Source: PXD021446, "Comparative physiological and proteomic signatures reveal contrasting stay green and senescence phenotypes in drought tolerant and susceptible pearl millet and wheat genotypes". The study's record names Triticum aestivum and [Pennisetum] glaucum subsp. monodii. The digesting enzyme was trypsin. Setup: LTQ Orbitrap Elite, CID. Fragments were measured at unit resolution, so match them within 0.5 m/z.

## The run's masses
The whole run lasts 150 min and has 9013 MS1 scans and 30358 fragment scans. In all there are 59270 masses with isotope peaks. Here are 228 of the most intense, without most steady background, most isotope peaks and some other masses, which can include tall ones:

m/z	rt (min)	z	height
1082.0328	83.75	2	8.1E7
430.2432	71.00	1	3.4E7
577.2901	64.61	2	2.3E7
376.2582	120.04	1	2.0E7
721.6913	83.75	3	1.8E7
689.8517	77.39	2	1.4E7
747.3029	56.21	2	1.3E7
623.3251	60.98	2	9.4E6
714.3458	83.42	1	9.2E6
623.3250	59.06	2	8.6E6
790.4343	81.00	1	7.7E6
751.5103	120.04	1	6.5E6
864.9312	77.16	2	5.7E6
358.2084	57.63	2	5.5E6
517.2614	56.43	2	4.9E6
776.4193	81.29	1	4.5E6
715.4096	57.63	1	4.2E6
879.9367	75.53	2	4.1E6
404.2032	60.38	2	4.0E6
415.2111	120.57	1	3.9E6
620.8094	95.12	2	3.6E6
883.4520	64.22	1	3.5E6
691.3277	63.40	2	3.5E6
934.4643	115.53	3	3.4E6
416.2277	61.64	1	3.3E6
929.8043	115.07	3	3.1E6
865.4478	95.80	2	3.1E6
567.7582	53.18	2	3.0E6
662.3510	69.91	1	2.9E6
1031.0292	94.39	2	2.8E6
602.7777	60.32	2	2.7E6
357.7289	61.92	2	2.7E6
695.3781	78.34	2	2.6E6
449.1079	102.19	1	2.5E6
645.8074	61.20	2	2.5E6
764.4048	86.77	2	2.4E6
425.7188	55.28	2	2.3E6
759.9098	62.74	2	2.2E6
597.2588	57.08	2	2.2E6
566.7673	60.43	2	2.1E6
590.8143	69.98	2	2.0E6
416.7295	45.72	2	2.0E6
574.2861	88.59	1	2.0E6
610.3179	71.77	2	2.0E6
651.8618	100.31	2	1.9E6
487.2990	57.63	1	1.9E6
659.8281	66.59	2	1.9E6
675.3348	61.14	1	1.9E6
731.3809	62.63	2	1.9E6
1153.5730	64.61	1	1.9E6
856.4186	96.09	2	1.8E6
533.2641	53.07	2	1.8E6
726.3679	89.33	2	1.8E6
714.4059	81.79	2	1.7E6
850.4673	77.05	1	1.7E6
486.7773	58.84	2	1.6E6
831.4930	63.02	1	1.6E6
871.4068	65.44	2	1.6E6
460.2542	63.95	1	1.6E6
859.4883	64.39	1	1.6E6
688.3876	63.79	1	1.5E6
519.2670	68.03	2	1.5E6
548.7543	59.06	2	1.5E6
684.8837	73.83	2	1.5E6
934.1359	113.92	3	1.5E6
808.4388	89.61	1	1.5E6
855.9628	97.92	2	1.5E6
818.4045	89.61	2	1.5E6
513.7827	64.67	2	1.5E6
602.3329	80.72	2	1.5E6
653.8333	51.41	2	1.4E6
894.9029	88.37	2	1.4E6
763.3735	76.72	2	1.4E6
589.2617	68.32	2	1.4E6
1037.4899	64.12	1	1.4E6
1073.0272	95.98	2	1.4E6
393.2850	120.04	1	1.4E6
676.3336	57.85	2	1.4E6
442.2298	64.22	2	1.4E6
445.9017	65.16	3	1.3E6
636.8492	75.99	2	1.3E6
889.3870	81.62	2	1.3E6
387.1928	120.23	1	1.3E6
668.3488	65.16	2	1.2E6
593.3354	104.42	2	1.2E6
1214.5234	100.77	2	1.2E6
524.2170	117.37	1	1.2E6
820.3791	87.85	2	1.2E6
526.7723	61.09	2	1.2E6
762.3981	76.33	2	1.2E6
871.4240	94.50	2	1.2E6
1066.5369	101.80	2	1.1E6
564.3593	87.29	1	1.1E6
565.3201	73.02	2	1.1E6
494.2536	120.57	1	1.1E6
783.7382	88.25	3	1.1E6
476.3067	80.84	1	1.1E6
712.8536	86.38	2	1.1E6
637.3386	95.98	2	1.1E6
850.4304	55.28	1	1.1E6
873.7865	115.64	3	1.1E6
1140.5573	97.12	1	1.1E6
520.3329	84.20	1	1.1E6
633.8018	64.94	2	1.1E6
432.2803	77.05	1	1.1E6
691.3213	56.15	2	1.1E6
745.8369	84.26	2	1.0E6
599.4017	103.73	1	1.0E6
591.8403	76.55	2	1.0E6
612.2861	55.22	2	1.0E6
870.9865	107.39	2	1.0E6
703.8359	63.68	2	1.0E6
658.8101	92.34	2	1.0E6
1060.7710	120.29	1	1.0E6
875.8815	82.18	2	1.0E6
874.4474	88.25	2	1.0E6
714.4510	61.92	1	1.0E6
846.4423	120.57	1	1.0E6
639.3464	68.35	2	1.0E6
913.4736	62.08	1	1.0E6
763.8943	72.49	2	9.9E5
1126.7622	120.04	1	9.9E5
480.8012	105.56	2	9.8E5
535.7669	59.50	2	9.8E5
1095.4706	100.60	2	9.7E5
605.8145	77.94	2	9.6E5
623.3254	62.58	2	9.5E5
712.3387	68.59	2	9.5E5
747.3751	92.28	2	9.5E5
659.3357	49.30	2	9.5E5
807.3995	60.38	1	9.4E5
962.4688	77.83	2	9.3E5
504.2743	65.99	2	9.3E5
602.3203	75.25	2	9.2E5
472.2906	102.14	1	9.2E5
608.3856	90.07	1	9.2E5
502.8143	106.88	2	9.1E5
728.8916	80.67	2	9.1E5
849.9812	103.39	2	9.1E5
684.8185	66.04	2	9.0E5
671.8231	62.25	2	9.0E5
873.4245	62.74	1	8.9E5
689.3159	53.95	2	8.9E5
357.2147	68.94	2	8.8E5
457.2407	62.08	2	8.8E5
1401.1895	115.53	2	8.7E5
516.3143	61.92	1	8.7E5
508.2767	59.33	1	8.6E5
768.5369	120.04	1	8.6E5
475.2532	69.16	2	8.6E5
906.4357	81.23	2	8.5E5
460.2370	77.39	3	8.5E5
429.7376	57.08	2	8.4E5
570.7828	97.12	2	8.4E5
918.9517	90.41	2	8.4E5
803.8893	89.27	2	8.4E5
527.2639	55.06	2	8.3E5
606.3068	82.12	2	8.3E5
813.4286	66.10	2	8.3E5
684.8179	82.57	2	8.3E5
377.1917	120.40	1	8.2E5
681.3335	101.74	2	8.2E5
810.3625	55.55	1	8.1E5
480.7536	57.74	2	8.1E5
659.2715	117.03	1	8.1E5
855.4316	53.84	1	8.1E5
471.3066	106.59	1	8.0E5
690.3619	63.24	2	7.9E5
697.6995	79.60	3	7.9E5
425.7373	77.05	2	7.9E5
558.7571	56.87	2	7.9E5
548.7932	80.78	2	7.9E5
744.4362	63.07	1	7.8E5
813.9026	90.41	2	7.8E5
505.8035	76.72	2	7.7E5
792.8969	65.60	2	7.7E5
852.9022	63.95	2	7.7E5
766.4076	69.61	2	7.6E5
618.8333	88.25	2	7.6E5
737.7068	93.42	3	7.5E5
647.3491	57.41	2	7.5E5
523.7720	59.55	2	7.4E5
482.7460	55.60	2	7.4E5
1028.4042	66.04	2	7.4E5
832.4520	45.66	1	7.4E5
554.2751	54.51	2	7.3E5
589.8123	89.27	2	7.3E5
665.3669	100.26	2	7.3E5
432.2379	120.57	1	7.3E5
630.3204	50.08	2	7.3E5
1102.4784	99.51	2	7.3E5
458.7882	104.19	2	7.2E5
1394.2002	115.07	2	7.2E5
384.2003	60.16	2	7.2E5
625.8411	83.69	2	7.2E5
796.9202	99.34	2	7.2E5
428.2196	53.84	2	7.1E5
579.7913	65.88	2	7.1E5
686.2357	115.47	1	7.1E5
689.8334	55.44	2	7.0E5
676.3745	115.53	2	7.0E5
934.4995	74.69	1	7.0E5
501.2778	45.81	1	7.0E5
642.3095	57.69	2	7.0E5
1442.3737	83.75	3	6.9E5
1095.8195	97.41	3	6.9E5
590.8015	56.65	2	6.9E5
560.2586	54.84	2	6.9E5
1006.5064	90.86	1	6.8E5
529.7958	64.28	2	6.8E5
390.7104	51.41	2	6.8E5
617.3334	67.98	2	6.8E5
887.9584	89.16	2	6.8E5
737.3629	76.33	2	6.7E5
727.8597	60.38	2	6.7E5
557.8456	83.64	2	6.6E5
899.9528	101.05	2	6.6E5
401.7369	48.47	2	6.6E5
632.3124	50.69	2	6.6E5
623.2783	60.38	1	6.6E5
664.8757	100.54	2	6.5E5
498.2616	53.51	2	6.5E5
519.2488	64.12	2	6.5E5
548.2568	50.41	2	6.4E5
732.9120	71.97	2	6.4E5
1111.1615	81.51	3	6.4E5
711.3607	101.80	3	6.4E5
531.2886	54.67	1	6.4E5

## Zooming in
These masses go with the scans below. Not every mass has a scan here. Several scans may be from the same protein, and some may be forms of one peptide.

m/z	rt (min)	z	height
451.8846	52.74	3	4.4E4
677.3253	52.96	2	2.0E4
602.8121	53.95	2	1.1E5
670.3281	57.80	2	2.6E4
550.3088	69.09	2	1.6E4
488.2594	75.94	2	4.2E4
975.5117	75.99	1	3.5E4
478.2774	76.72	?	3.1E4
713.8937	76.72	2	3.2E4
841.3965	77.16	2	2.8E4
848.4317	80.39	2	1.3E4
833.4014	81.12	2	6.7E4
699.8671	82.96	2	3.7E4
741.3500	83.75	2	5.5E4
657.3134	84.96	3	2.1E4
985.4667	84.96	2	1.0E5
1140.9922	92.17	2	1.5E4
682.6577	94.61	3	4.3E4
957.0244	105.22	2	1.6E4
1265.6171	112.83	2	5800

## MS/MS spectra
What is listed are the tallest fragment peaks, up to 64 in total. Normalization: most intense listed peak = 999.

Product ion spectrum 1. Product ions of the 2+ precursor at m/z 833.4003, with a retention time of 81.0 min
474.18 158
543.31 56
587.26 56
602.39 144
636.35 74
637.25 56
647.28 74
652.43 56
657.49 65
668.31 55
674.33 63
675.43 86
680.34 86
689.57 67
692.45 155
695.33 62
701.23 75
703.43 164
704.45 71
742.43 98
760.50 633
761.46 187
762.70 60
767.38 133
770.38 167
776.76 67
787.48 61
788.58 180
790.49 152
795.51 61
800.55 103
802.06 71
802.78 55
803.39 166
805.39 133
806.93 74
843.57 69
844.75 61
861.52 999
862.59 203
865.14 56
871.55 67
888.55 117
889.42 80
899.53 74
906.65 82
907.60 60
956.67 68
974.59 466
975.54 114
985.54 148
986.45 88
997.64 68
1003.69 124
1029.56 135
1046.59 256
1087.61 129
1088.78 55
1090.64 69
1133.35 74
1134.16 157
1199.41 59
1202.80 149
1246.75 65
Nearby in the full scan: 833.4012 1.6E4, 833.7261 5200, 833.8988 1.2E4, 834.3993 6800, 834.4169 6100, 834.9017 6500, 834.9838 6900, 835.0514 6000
Fragment ions:
474.18 y4+
602.39 y5+
703.43 y6+
760.50 y7+
861.52 y8+
974.59 y9+
1087.61 y10+
1202.80 y11+
692.45 b6+
805.39 b7+
742.43 y7-H2O+
843.57 y8-H2O+
674.33 b6-H2O+
675.43 b6-NH3+
787.48 b7-H2O+
888.55 b8-H2O+
1046.59 b10-H2O+
704.45 y6+ isotope
761.46 y7+ isotope
862.59 y8+ isotope
975.54 y9+ isotope
1088.78 y10+ isotope
Hits:
- MSNMDLLTGTQGEIR (confidence 99%)
Protein: Peroxidase (CAMPLR22A2D_LOCUS5741, A0A9R1F037, Triticum aestivum)

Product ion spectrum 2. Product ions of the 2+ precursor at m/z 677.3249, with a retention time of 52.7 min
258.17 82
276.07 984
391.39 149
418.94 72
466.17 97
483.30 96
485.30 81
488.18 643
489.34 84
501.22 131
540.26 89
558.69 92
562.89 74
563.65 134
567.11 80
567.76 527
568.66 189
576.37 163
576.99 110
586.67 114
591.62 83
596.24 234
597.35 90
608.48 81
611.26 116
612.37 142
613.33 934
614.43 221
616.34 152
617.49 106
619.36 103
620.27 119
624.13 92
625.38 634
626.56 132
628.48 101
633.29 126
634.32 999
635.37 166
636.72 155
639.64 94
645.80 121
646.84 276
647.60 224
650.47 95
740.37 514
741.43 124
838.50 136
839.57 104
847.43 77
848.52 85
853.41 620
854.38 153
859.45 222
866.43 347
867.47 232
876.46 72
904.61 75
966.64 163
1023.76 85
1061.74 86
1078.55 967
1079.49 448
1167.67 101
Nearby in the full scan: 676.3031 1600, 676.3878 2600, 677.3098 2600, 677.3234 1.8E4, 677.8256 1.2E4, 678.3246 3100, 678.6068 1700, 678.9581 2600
Fragment ions:
276.07 y2+
391.39 y3+
488.18 y4+
625.38 y5+
740.37 y6+
853.41 y7+
966.64 y8+
1023.76 y9+
576.37 y10++
501.22 b5+
866.43 b8+
1078.55 b10+
258.17 y2-H2O+
483.30 b5-H2O+
848.52 b8-H2O+
489.34 y4+ isotope
626.56 y5+ isotope
741.43 y6+ isotope
854.38 y7+ isotope
867.47 b8+ isotope
1079.49 b10+ isotope
Hits:
- SDQGLIDHPDTR (confidence 99%)
Protein: Peroxidase (CAMPLR22A2D_LOCUS5741, A0A9R1F037, Triticum aestivum)

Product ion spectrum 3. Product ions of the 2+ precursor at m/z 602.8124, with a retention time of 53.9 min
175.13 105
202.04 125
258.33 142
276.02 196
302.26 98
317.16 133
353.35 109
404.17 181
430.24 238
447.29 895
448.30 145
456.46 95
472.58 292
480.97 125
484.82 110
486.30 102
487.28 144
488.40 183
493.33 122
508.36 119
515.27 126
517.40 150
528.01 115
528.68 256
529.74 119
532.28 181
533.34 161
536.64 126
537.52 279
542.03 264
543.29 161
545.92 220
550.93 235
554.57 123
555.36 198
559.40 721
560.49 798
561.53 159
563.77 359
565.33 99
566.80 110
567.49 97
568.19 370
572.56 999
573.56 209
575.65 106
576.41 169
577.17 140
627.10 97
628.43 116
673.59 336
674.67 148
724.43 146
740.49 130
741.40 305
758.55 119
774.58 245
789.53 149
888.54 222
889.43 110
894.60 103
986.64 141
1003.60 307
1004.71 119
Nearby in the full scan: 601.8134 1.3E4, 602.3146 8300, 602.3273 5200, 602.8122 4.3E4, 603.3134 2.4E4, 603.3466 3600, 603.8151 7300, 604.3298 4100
Fragment ions:
447.29 y3+
560.49 y4+
673.59 y5+
774.58 y6+
888.54 y7+
1003.60 y8+
545.92 y9++
202.04 b2+
317.16 b3+
532.28 b5+
758.55 b7+
430.24 y3-NH3+
515.27 b5-NH3+
740.49 b7-H2O+
741.40 b7-NH3+
448.30 y3+ isotope
561.53 y4+ isotope
674.67 y5+ isotope
889.43 y7+ isotope
1004.71 y8+ isotope
Hits:
- NSDNTLIK(+43.01)EK (confidence 85%)
Protein: NAD-dependent epimerase/dehydratase domain-containing protein (LOC123183154, A0A0C4BIT2, Triticum aestivum)

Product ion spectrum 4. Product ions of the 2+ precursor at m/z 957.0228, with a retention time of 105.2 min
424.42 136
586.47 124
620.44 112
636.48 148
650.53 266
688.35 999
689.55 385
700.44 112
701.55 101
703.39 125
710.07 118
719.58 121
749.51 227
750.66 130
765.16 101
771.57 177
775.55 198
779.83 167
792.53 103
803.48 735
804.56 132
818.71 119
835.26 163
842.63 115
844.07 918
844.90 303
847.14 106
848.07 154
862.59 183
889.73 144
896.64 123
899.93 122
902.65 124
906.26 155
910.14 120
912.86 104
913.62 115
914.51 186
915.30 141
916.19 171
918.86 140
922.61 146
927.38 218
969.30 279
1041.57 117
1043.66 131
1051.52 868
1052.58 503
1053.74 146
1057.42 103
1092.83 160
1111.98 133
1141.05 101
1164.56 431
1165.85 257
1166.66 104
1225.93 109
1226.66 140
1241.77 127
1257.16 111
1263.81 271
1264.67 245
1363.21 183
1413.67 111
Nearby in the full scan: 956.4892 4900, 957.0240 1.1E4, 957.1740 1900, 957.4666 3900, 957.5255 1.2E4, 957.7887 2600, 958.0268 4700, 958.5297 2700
Fragment ions:
688.35 y6+
803.48 y7+
1051.52 y9+
1164.56 y10+
1263.81 y11+
844.07 y15++
650.53 b6+
749.51 b7+
862.59 b8+
689.55 y6+ isotope
750.66 b7+ isotope
804.56 y7+ isotope
1052.58 y9+ isotope
1264.67 y11+ isotope
Hits:
- ILPNIVVLTFDPDSDVR (confidence 90%)
Protein: Protein kinase domain-containing protein (CFC21_036721, A0A9R1F986, Triticum aestivum)

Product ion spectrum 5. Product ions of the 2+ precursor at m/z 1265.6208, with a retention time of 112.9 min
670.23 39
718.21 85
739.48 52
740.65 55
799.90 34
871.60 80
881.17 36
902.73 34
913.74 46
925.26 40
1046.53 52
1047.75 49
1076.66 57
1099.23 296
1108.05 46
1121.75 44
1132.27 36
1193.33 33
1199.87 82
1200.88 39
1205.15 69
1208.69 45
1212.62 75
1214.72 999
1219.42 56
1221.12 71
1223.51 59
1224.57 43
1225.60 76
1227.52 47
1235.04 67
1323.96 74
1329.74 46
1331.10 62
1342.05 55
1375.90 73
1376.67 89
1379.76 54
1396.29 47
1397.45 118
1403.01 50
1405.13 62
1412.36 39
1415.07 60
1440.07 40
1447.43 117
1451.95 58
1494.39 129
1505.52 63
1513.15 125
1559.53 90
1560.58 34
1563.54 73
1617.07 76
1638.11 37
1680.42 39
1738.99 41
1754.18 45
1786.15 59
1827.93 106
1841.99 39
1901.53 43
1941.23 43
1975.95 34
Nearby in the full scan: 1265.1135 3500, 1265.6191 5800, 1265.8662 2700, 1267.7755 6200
Fragment ions: no assignments
Hits: unknown

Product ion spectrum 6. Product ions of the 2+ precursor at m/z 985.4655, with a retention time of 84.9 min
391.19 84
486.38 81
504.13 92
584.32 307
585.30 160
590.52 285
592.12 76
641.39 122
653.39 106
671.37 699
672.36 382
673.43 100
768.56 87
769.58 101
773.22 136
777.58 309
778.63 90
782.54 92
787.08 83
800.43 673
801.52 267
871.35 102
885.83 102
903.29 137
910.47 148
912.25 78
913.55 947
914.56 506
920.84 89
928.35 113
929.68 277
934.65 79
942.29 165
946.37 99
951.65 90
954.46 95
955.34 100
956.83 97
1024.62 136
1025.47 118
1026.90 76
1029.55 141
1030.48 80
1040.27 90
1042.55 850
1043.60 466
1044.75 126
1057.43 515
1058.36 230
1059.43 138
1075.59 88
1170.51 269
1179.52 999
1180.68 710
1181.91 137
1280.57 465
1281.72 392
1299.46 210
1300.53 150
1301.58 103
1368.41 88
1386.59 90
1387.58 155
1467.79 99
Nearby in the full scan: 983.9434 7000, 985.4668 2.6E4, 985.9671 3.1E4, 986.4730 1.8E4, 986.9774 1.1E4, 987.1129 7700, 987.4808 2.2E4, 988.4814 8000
Fragment ions:
584.32 y6+
671.37 y7+
800.43 y8+
913.55 y9+
1042.55 y10+
1179.52 y11+
590.52 y11++
1280.57 y12+
777.58 y14++
504.13 b5+
928.35 b8+
1057.43 b9+
1170.51 b10+
1299.46 b11+
1386.59 b12+
653.39 y7-H2O+
773.22 b7-H2O+
672.36 y7+ isotope
801.52 y8+ isotope
914.56 y9+ isotope
1043.60 y10+ isotope
1058.36 b9+ isotope
1180.68 y11+ isotope
1281.72 y12+ isotope
1300.53 b11+ isotope
Hits:
- (+42.01)-ASTDSWTHEIESPVAAAR (confidence 99%)
Protein: Bet v I/Major latex protein domain-containing protein (A0A3B6JIY9, Triticum aestivum)

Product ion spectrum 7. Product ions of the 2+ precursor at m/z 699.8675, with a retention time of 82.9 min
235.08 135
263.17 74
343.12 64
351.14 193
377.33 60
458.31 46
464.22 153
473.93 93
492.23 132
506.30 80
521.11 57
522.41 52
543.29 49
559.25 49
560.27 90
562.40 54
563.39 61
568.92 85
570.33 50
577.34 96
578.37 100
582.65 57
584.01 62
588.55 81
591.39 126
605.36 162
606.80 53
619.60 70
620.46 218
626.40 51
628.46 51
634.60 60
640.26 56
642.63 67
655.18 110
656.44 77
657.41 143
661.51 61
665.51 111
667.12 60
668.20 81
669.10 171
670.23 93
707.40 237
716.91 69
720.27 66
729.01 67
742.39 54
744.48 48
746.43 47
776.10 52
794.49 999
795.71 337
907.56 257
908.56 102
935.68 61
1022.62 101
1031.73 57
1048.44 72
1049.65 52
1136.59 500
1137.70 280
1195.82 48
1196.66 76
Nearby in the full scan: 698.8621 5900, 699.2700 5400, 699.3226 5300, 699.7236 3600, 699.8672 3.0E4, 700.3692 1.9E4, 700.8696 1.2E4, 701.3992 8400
Fragment ions:
351.14 y3+
563.39 y5+
620.46 y6+
707.40 y7+
794.49 y8+
907.56 y9+
1022.62 y10+
1136.59 y11+
568.92 y11++
263.17 b2+
377.33 b3+
492.23 b4+
605.36 b5+
1048.44 b10+
235.08 a2+
577.34 a5+
464.22 y4+ or a4+
908.56 y9+ isotope
1137.70 y11+ isotope
Hits:
- YVNDLSSGVIFGK (confidence 99%)
Protein: Cytosol aminopeptidase domain-containing protein (CFC21_094224, A0A9R1LMP6, Triticum aestivum)

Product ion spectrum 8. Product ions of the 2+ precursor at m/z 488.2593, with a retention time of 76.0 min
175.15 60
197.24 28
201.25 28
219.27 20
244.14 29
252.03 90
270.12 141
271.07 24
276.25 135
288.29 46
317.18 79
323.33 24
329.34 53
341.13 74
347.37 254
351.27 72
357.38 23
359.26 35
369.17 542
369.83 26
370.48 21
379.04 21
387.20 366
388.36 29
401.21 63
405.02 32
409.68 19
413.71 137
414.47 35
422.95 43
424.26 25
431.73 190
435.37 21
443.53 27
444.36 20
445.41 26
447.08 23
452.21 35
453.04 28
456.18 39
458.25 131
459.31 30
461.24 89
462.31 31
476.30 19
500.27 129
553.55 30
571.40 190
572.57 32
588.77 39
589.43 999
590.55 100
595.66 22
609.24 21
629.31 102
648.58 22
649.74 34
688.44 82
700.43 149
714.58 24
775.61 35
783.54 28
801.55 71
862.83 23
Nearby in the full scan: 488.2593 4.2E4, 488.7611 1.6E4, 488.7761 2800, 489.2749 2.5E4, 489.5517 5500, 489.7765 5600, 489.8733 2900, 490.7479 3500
Fragment ions:
175.15 y1+
276.25 y2+
347.37 y3+
476.30 y4+
589.43 y5+
688.44 y6+
775.61 y7+
431.73 y8++
201.25 b2+
288.29 b3+
387.20 b4+
500.27 b5+
629.31 b6+
700.43 b7+
801.55 b8+
329.34 y3-H2O+
458.25 y4-H2O+
571.40 y5-H2O+
270.12 b3-H2O+
369.17 b4-H2O+
783.54 b8-H2O+
572.57 y5-H2O+ isotope
590.55 y5+ isotope
Hits:
- (+42.01)-ASSVLEATR (confidence 99%)
Protein: Matrin-type domain-containing protein (LOC123147659, A0A3B6RKU9, Triticum aestivum)

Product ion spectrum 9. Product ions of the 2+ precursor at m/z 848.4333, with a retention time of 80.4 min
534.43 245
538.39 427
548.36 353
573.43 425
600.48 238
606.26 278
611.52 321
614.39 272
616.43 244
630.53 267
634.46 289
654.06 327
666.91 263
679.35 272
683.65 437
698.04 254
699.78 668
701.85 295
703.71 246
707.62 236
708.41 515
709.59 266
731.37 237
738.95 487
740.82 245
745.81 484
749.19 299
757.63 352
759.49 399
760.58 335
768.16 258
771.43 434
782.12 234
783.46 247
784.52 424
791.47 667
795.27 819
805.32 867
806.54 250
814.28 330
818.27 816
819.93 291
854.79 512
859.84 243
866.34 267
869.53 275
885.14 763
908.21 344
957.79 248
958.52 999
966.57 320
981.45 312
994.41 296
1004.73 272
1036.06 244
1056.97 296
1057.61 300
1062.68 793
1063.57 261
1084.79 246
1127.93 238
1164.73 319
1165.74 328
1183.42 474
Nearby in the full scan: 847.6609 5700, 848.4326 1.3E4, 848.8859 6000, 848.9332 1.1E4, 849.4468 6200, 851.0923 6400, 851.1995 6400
Fragment ions:
573.43 y5+
630.53 y6+
818.27 y8+
1062.68 y10+
634.46 b6+
616.43 b6-H2O+
606.26 a6+
731.37 y7+ or b7-H2O+
1063.57 y10+ isotope
Hits:
- SNFATLDESTGVIVSR (confidence 50%)
Protein: Metalloenzyme domain-containing protein (CFC21_076499, A0A9R1HT87, Triticum aestivum), if the peptide is right

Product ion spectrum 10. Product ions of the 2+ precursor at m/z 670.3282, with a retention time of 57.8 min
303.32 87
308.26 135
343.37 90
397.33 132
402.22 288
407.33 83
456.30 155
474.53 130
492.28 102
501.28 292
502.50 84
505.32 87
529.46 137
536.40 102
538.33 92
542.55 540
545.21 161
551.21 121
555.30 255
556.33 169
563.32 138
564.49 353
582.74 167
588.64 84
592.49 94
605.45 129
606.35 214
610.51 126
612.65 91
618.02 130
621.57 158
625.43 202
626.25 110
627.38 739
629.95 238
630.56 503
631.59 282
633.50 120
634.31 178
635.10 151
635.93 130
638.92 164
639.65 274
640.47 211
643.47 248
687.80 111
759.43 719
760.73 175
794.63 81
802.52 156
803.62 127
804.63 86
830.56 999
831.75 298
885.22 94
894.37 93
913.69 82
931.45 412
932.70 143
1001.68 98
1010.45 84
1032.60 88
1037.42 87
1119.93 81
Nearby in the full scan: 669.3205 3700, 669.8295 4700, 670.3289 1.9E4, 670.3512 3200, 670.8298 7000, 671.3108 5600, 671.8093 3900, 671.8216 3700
Fragment ions:
303.32 y2+
402.22 y3+
501.28 y4+
630.56 y5+
759.43 y6+
830.56 y7+
931.45 y8+
1032.60 y9+
308.26 b3+
1037.42 b10+
492.28 b5-H2O+
563.32 b6-H2O+
831.75 y7+ isotope
Hits:
- YGSTTAEEVVQR (confidence 99%)
Protein: Fe2OG dioxygenase domain-containing protein (CFC21_021000, A0A9R1E8P8, Triticum aestivum)

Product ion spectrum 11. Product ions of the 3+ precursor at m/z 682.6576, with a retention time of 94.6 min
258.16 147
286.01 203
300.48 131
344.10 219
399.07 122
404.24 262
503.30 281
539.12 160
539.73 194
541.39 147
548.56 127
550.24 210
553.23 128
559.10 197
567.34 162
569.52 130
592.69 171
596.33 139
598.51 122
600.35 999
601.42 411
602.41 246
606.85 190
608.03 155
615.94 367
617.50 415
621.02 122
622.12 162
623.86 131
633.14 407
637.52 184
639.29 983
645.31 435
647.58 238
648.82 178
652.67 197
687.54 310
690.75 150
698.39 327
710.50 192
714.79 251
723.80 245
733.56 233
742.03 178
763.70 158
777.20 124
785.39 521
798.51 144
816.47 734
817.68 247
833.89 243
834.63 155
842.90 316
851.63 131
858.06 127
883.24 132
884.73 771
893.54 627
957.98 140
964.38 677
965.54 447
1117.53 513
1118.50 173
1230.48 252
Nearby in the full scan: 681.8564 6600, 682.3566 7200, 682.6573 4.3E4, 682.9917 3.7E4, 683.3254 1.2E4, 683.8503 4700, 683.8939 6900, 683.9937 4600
Fragment ions:
404.24 y4+
503.30 y5+
600.35 y6+
687.54 y7+
816.47 y8+
598.51 y11++
742.03 y13++
785.39 y14++
842.90 y15++
893.54 y16++
645.31 y17+++
1117.53 b9+
559.10 b9++
1230.48 b10+
615.94 b10++
723.80 b12++
957.98 y17-H2O++
550.24 b9-H2O++
606.85 b10-H2O++
714.79 b12-H2O++
344.10 b3-H2O+ or y7++
601.42 y6+ isotope
1118.50 b9+ isotope
Hits:
- (+42.01)-AFTDSWTHEIESPVAASR (confidence 99%)
Protein: a variant or close relative of Bet v I/Major latex protein domain-containing protein (A0A3B6JIY9, Triticum aestivum)

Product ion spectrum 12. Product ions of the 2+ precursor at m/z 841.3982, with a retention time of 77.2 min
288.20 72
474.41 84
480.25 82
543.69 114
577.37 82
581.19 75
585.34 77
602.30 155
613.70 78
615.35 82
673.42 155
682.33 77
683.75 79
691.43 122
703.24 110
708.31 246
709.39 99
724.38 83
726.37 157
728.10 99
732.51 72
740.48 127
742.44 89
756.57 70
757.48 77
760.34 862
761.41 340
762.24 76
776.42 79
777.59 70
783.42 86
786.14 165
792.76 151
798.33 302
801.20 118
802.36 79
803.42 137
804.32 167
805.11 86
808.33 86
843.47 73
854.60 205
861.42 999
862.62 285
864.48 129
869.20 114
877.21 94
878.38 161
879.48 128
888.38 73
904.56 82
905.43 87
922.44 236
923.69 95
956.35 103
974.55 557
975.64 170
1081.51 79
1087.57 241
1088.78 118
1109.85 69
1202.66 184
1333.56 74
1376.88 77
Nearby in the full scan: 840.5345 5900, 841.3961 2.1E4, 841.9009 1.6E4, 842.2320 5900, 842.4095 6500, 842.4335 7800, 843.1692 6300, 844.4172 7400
Against scan 1, this peptide measures about 16.00 Da heavier. Shared peaks include that scan's y4+, y5+, y6+, y7+, y8+, y9+, y10+ and y11+. Moved by the same mass: that scan's b6+ to 708.31.
Fragment ions:
288.20 y2+
474.41 y4+
602.30 y5+
703.24 y6+
760.34 y7+
861.42 y8+
974.55 y9+
1087.57 y10+
1202.66 y11+
1333.56 y12+
724.38 y13++
480.25 b4+
708.31 b6+
922.44 b8+
585.34 y5-NH3+
843.47 y8-H2O+
803.42 b7-H2O+
804.32 b7-NH3+
905.43 b8-NH3+
709.39 b6+ isotope
761.41 y7+ isotope
862.62 y8+ isotope
975.64 y9+ isotope
Hits:
- M(+15.99)SNMDLLTGTQGEIR (confidence 80%)
- MSNM(+15.99)DLLTGTQGEIR (confidence 20%)
The fragments leave the site open.
Protein: Peroxidase (CAMPLR22A2D_LOCUS5741, A0A9R1F037, Triticum aestivum)

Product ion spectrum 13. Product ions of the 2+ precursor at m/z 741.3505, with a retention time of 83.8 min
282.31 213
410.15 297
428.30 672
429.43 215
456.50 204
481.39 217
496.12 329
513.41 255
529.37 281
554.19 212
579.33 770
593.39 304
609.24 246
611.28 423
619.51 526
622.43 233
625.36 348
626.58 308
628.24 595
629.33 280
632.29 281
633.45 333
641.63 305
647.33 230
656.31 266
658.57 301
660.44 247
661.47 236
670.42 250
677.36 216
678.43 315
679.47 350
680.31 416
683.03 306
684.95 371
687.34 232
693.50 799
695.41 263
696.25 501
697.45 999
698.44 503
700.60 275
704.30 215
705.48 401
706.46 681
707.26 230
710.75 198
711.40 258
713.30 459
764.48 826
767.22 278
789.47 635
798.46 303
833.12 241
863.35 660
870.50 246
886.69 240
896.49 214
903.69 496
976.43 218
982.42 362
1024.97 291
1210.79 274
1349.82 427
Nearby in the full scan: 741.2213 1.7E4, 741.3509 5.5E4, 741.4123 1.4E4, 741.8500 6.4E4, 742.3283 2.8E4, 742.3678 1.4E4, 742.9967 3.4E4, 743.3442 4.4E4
Fragment ions:
579.33 y5+
693.50 y6+
764.48 y7+
863.35 y8+
976.43 y9+
1210.79 y11+
619.51 b6+
789.47 b8+
903.69 b9+
1349.82 b13+
700.60 b7-H2O+
886.69 b9-NH3+
Hits:
- AAEAYLVANPDAYN (confidence 99%)
Protein: Bet v I/Major latex protein domain-containing protein (A0A3B6JIY9, Triticum aestivum)

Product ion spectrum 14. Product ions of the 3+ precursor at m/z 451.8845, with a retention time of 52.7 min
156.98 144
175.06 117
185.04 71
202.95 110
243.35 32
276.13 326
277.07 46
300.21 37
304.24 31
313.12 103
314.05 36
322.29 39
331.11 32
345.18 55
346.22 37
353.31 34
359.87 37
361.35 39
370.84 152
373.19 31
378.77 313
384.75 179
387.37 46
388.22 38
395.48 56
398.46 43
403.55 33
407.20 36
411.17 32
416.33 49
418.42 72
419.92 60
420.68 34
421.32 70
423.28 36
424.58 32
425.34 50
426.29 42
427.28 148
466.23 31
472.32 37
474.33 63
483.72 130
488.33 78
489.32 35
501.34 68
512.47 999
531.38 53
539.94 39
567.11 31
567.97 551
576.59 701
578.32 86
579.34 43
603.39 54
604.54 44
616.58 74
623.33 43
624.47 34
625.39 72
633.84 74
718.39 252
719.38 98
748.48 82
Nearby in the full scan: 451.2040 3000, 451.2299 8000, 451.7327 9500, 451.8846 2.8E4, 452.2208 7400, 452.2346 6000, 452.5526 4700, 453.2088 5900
The same neutral mass as scan 2, at another charge and at about the same time. The peaks in common include that scan's b5+, y2+, y4+ and y10++.
Fragment ions:
276.13 y2+
488.33 y4+
370.84 y6++
427.28 y7++
483.72 y8++
512.47 y9++
576.59 y10++
384.75 y10+++
202.95 b2+
331.11 b3+
501.34 b5+
175.06 y1+ or a2+
313.12 b3-H2O+ or y5++
489.32 y4+ isotope
Hits:
- SDQGLIDHPDTR (confidence 99%)
Protein: Peroxidase (CAMPLR22A2D_LOCUS5741, A0A9R1F037, Triticum aestivum)

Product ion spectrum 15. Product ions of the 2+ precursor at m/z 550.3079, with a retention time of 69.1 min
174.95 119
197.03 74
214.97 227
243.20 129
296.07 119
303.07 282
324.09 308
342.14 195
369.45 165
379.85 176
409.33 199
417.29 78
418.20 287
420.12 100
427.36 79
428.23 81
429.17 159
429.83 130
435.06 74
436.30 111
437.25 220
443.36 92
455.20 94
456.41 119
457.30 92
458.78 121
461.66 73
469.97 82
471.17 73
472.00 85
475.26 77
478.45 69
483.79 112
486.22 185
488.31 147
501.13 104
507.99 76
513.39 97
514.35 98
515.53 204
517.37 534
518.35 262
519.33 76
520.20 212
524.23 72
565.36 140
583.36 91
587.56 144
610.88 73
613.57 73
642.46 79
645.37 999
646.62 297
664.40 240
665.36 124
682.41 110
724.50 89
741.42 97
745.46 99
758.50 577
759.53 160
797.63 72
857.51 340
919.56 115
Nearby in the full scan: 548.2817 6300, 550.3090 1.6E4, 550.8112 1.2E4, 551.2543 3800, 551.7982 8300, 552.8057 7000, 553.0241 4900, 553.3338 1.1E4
Fragment ions:
174.95 y1+
303.07 y2+
418.20 y3+
517.37 y4+
645.37 y5+
758.50 y6+
379.85 y6++
857.51 y7+
243.20 b2+
342.14 b3+
455.20 b4+
583.36 b5+
682.41 b6+
797.63 b7+
741.42 y6-NH3+
324.09 b3-H2O+
437.25 b4-H2O+
565.36 b5-H2O+
664.40 b6-H2O+
427.36 a4+
759.53 y6+ isotope
Hits:
- ELVIQVDQR (confidence 99%)
Protein: FACT complex subunit (CFC21_021324, A0A9R1EA52, Triticum aestivum)

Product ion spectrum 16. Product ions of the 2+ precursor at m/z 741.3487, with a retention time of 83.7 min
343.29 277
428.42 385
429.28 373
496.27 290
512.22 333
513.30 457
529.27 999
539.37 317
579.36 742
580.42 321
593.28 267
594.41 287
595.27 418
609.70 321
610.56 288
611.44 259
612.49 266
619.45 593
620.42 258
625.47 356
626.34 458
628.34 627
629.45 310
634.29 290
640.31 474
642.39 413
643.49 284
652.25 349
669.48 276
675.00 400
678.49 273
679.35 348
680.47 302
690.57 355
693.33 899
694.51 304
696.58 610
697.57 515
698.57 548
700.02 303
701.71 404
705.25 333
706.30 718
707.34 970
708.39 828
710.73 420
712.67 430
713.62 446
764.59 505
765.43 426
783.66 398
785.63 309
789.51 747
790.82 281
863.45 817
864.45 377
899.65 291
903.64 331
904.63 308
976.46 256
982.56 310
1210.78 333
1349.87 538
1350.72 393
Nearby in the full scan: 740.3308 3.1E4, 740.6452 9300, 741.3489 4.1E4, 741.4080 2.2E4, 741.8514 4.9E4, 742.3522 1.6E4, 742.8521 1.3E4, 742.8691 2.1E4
Same precursor as scan 13 and at about the same time. Recurring here: scan 13's b8+, b9+, y5+, y6+, y7+, y8+, y9+ and y11+.
Fragment ions:
579.36 y5+
693.33 y6+
764.59 y7+
863.45 y8+
976.46 y9+
1210.78 y11+
343.29 b4+
619.45 b6+
789.51 b8+
903.64 b9+
982.56 b10-H2O+
580.42 y5+ isotope
620.42 b6+ isotope
694.51 y6+ isotope
864.45 y8+ isotope
Hits:
- AAEAYLVANPDAYN (confidence 99%)
Protein: Bet v I/Major latex protein domain-containing protein (A0A3B6JIY9, Triticum aestivum)

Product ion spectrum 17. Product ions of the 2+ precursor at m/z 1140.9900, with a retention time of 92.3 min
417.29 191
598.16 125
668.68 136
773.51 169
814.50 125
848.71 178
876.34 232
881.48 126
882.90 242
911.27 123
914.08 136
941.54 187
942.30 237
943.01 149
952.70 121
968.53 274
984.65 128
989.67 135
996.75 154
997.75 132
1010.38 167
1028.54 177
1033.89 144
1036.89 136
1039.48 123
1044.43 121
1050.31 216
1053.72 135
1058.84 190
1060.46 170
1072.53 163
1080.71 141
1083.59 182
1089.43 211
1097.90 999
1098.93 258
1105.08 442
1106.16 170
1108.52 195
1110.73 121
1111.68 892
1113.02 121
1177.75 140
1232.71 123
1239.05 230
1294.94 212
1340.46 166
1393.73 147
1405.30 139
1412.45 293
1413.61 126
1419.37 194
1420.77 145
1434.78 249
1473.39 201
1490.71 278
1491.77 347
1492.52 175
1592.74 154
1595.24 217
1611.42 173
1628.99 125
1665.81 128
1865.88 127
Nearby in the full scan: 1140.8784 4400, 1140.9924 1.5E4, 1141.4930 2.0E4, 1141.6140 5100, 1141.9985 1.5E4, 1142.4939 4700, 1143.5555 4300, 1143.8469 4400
Fragment ions:
417.29 y3+
881.48 y7+
1044.43 y8+
1393.73 y11+
1490.71 y12+
1108.52 b11+
773.51 b8-H2O+
Hits:
- (+42.01)-GSTDETGTPYGEYTYAELER (confidence 90%)
Protein: NAD-dependent epimerase/dehydratase domain-containing protein (LOC123183154, A0A0C4BIT2, Triticum aestivum)

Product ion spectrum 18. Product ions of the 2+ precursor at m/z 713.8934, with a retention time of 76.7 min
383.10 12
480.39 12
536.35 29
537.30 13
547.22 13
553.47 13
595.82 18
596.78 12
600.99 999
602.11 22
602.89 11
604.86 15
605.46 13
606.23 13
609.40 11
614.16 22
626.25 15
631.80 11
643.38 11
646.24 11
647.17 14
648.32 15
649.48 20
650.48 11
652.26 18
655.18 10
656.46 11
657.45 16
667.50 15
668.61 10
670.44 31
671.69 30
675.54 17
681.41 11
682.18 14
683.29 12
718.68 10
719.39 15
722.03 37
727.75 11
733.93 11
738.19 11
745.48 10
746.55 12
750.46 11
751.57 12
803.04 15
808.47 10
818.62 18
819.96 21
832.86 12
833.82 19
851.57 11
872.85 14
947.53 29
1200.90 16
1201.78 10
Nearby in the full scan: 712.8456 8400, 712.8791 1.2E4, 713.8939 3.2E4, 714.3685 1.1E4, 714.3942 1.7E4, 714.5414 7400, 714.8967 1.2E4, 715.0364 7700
Fragment ions:
947.53 y8+
600.99 y11++
Hits:
- LLPGVEVNDEITK (confidence 95%)
Protein: Bet v I/Major latex protein domain-containing protein (A0A3B6JIY9, Triticum aestivum)

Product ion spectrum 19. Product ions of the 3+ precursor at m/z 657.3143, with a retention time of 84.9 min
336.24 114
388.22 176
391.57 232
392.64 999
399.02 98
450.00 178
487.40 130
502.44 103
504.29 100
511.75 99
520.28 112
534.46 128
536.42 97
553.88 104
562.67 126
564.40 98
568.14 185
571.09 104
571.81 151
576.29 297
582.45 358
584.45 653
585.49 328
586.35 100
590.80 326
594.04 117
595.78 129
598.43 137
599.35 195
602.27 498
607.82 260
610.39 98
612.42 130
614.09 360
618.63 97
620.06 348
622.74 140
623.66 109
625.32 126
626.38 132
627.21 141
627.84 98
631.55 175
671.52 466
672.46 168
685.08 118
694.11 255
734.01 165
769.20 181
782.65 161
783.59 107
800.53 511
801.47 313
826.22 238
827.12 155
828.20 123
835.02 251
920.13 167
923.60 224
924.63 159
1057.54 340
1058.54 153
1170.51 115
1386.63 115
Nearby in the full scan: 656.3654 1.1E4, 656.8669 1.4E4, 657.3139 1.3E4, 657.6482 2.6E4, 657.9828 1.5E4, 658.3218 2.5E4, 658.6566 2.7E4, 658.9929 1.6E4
The same neutral mass as scan 6, at another charge and at about the same time. Shared peaks include that scan's b5+, b9+, b10+, b12+, y6+, y7+ and y8+.
Fragment ions:
388.22 y4+
487.40 y5+
584.45 y6+
671.52 y7+
336.24 y7++
800.53 y8+
734.01 y13++
835.02 y15++
620.06 y17+++
504.29 b5+
1057.54 b9+
1170.51 b10+
1386.63 b12+
694.11 b12++
920.13 y17-H2O++
520.28 b9-H2O++
685.08 b12-H2O++
590.80 y11++ or y16+++
585.49 y6+ isotope
672.46 y7+ isotope
801.47 y8+ isotope
1058.54 b9+ isotope
Hits:
- (+42.01)-ASTDSWTHEIESPVAAAR (confidence 99%)
Protein: Bet v I/Major latex protein domain-containing protein (A0A3B6JIY9, Triticum aestivum)

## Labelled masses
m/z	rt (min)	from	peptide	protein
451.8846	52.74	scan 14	SDQGLIDHPDTR	Peroxidase (A0A9R1F037)
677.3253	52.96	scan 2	SDQGLIDHPDTR	Peroxidase (A0A9R1F037)
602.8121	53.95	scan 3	NSDNTLIK(+43.01)EK	NAD-dependent epimerase/dehydratase domain-containing protein (A0A0C4BIT2)
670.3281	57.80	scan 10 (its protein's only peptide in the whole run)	YGSTTAEEVVQR	Fe2OG dioxygenase domain-containing protein (A0A9R1E8P8) (rests on one peptide)
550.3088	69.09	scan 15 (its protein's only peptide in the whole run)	ELVIQVDQR	FACT complex subunit (A0A9R1EA52) (rests on one peptide)
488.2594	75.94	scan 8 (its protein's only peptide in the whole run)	(+42.01)-ASSVLEATR	Matrin-type domain-containing protein (A0A3B6RKU9) (rests on one peptide)
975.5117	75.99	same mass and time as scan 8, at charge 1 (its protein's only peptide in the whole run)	(+42.01)-ASSVLEATR	Matrin-type domain-containing protein (A0A3B6RKU9) (rests on one peptide)
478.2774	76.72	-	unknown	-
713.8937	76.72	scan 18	LLPGVEVNDEITK	Bet v I/Major latex protein domain-containing protein (A0A3B6JIY9)
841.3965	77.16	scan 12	M(+15.99)SNMDLLTGTQGEIR (site uncertain)	Peroxidase (A0A9R1F037)
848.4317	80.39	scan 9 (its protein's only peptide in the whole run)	SNFATLDESTGVIVSR (uncertain)	Metalloenzyme domain-containing protein (A0A9R1HT87), if the peptide is right (rests on one peptide)
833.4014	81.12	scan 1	MSNMDLLTGTQGEIR	Peroxidase (A0A9R1F037)
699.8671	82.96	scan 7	YVNDLSSGVIFGK	Cytosol aminopeptidase domain-containing protein (A0A9R1LMP6)
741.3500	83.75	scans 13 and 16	AAEAYLVANPDAYN	Bet v I/Major latex protein domain-containing protein (A0A3B6JIY9)
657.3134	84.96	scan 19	(+42.01)-ASTDSWTHEIESPVAAAR	Bet v I/Major latex protein domain-containing protein (A0A3B6JIY9)
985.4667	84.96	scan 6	(+42.01)-ASTDSWTHEIESPVAAAR	Bet v I/Major latex protein domain-containing protein (A0A3B6JIY9)
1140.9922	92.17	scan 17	(+42.01)-GSTDETGTPYGEYTYAELER	NAD-dependent epimerase/dehydratase domain-containing protein (A0A0C4BIT2)
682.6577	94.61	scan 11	(+42.01)-AFTDSWTHEIESPVAASR	a variant or close relative of Bet v I/Major latex protein domain-containing protein (A0A3B6JIY9)
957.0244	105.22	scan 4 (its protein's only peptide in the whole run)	ILPNIVVLTFDPDSDVR	Protein kinase domain-containing protein (A0A9R1F986) (rests on one peptide)
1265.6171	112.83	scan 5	unknown	-

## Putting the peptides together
- Scans 1, 2, 12 and 14: 2 peptides of Peroxidase (CAMPLR22A2D_LOCUS5741, A0A9R1F037, Triticum aestivum). These scans cover residues 267-278 and 302-316 of its 341 residues.
- Scans 3 and 17: 2 peptides of NAD-dependent epimerase/dehydratase domain-containing protein (LOC123183154, A0A0C4BIT2, Triticum aestivum). These scans cover residues 2-21 and 308-317 of its 378 residues.
- Scans 6, 11, 13, 16, 18 and 19: 4 peptides of Bet v I/Major latex protein domain-containing protein (A0A3B6JIY9, Triticum aestivum) or of its close relatives.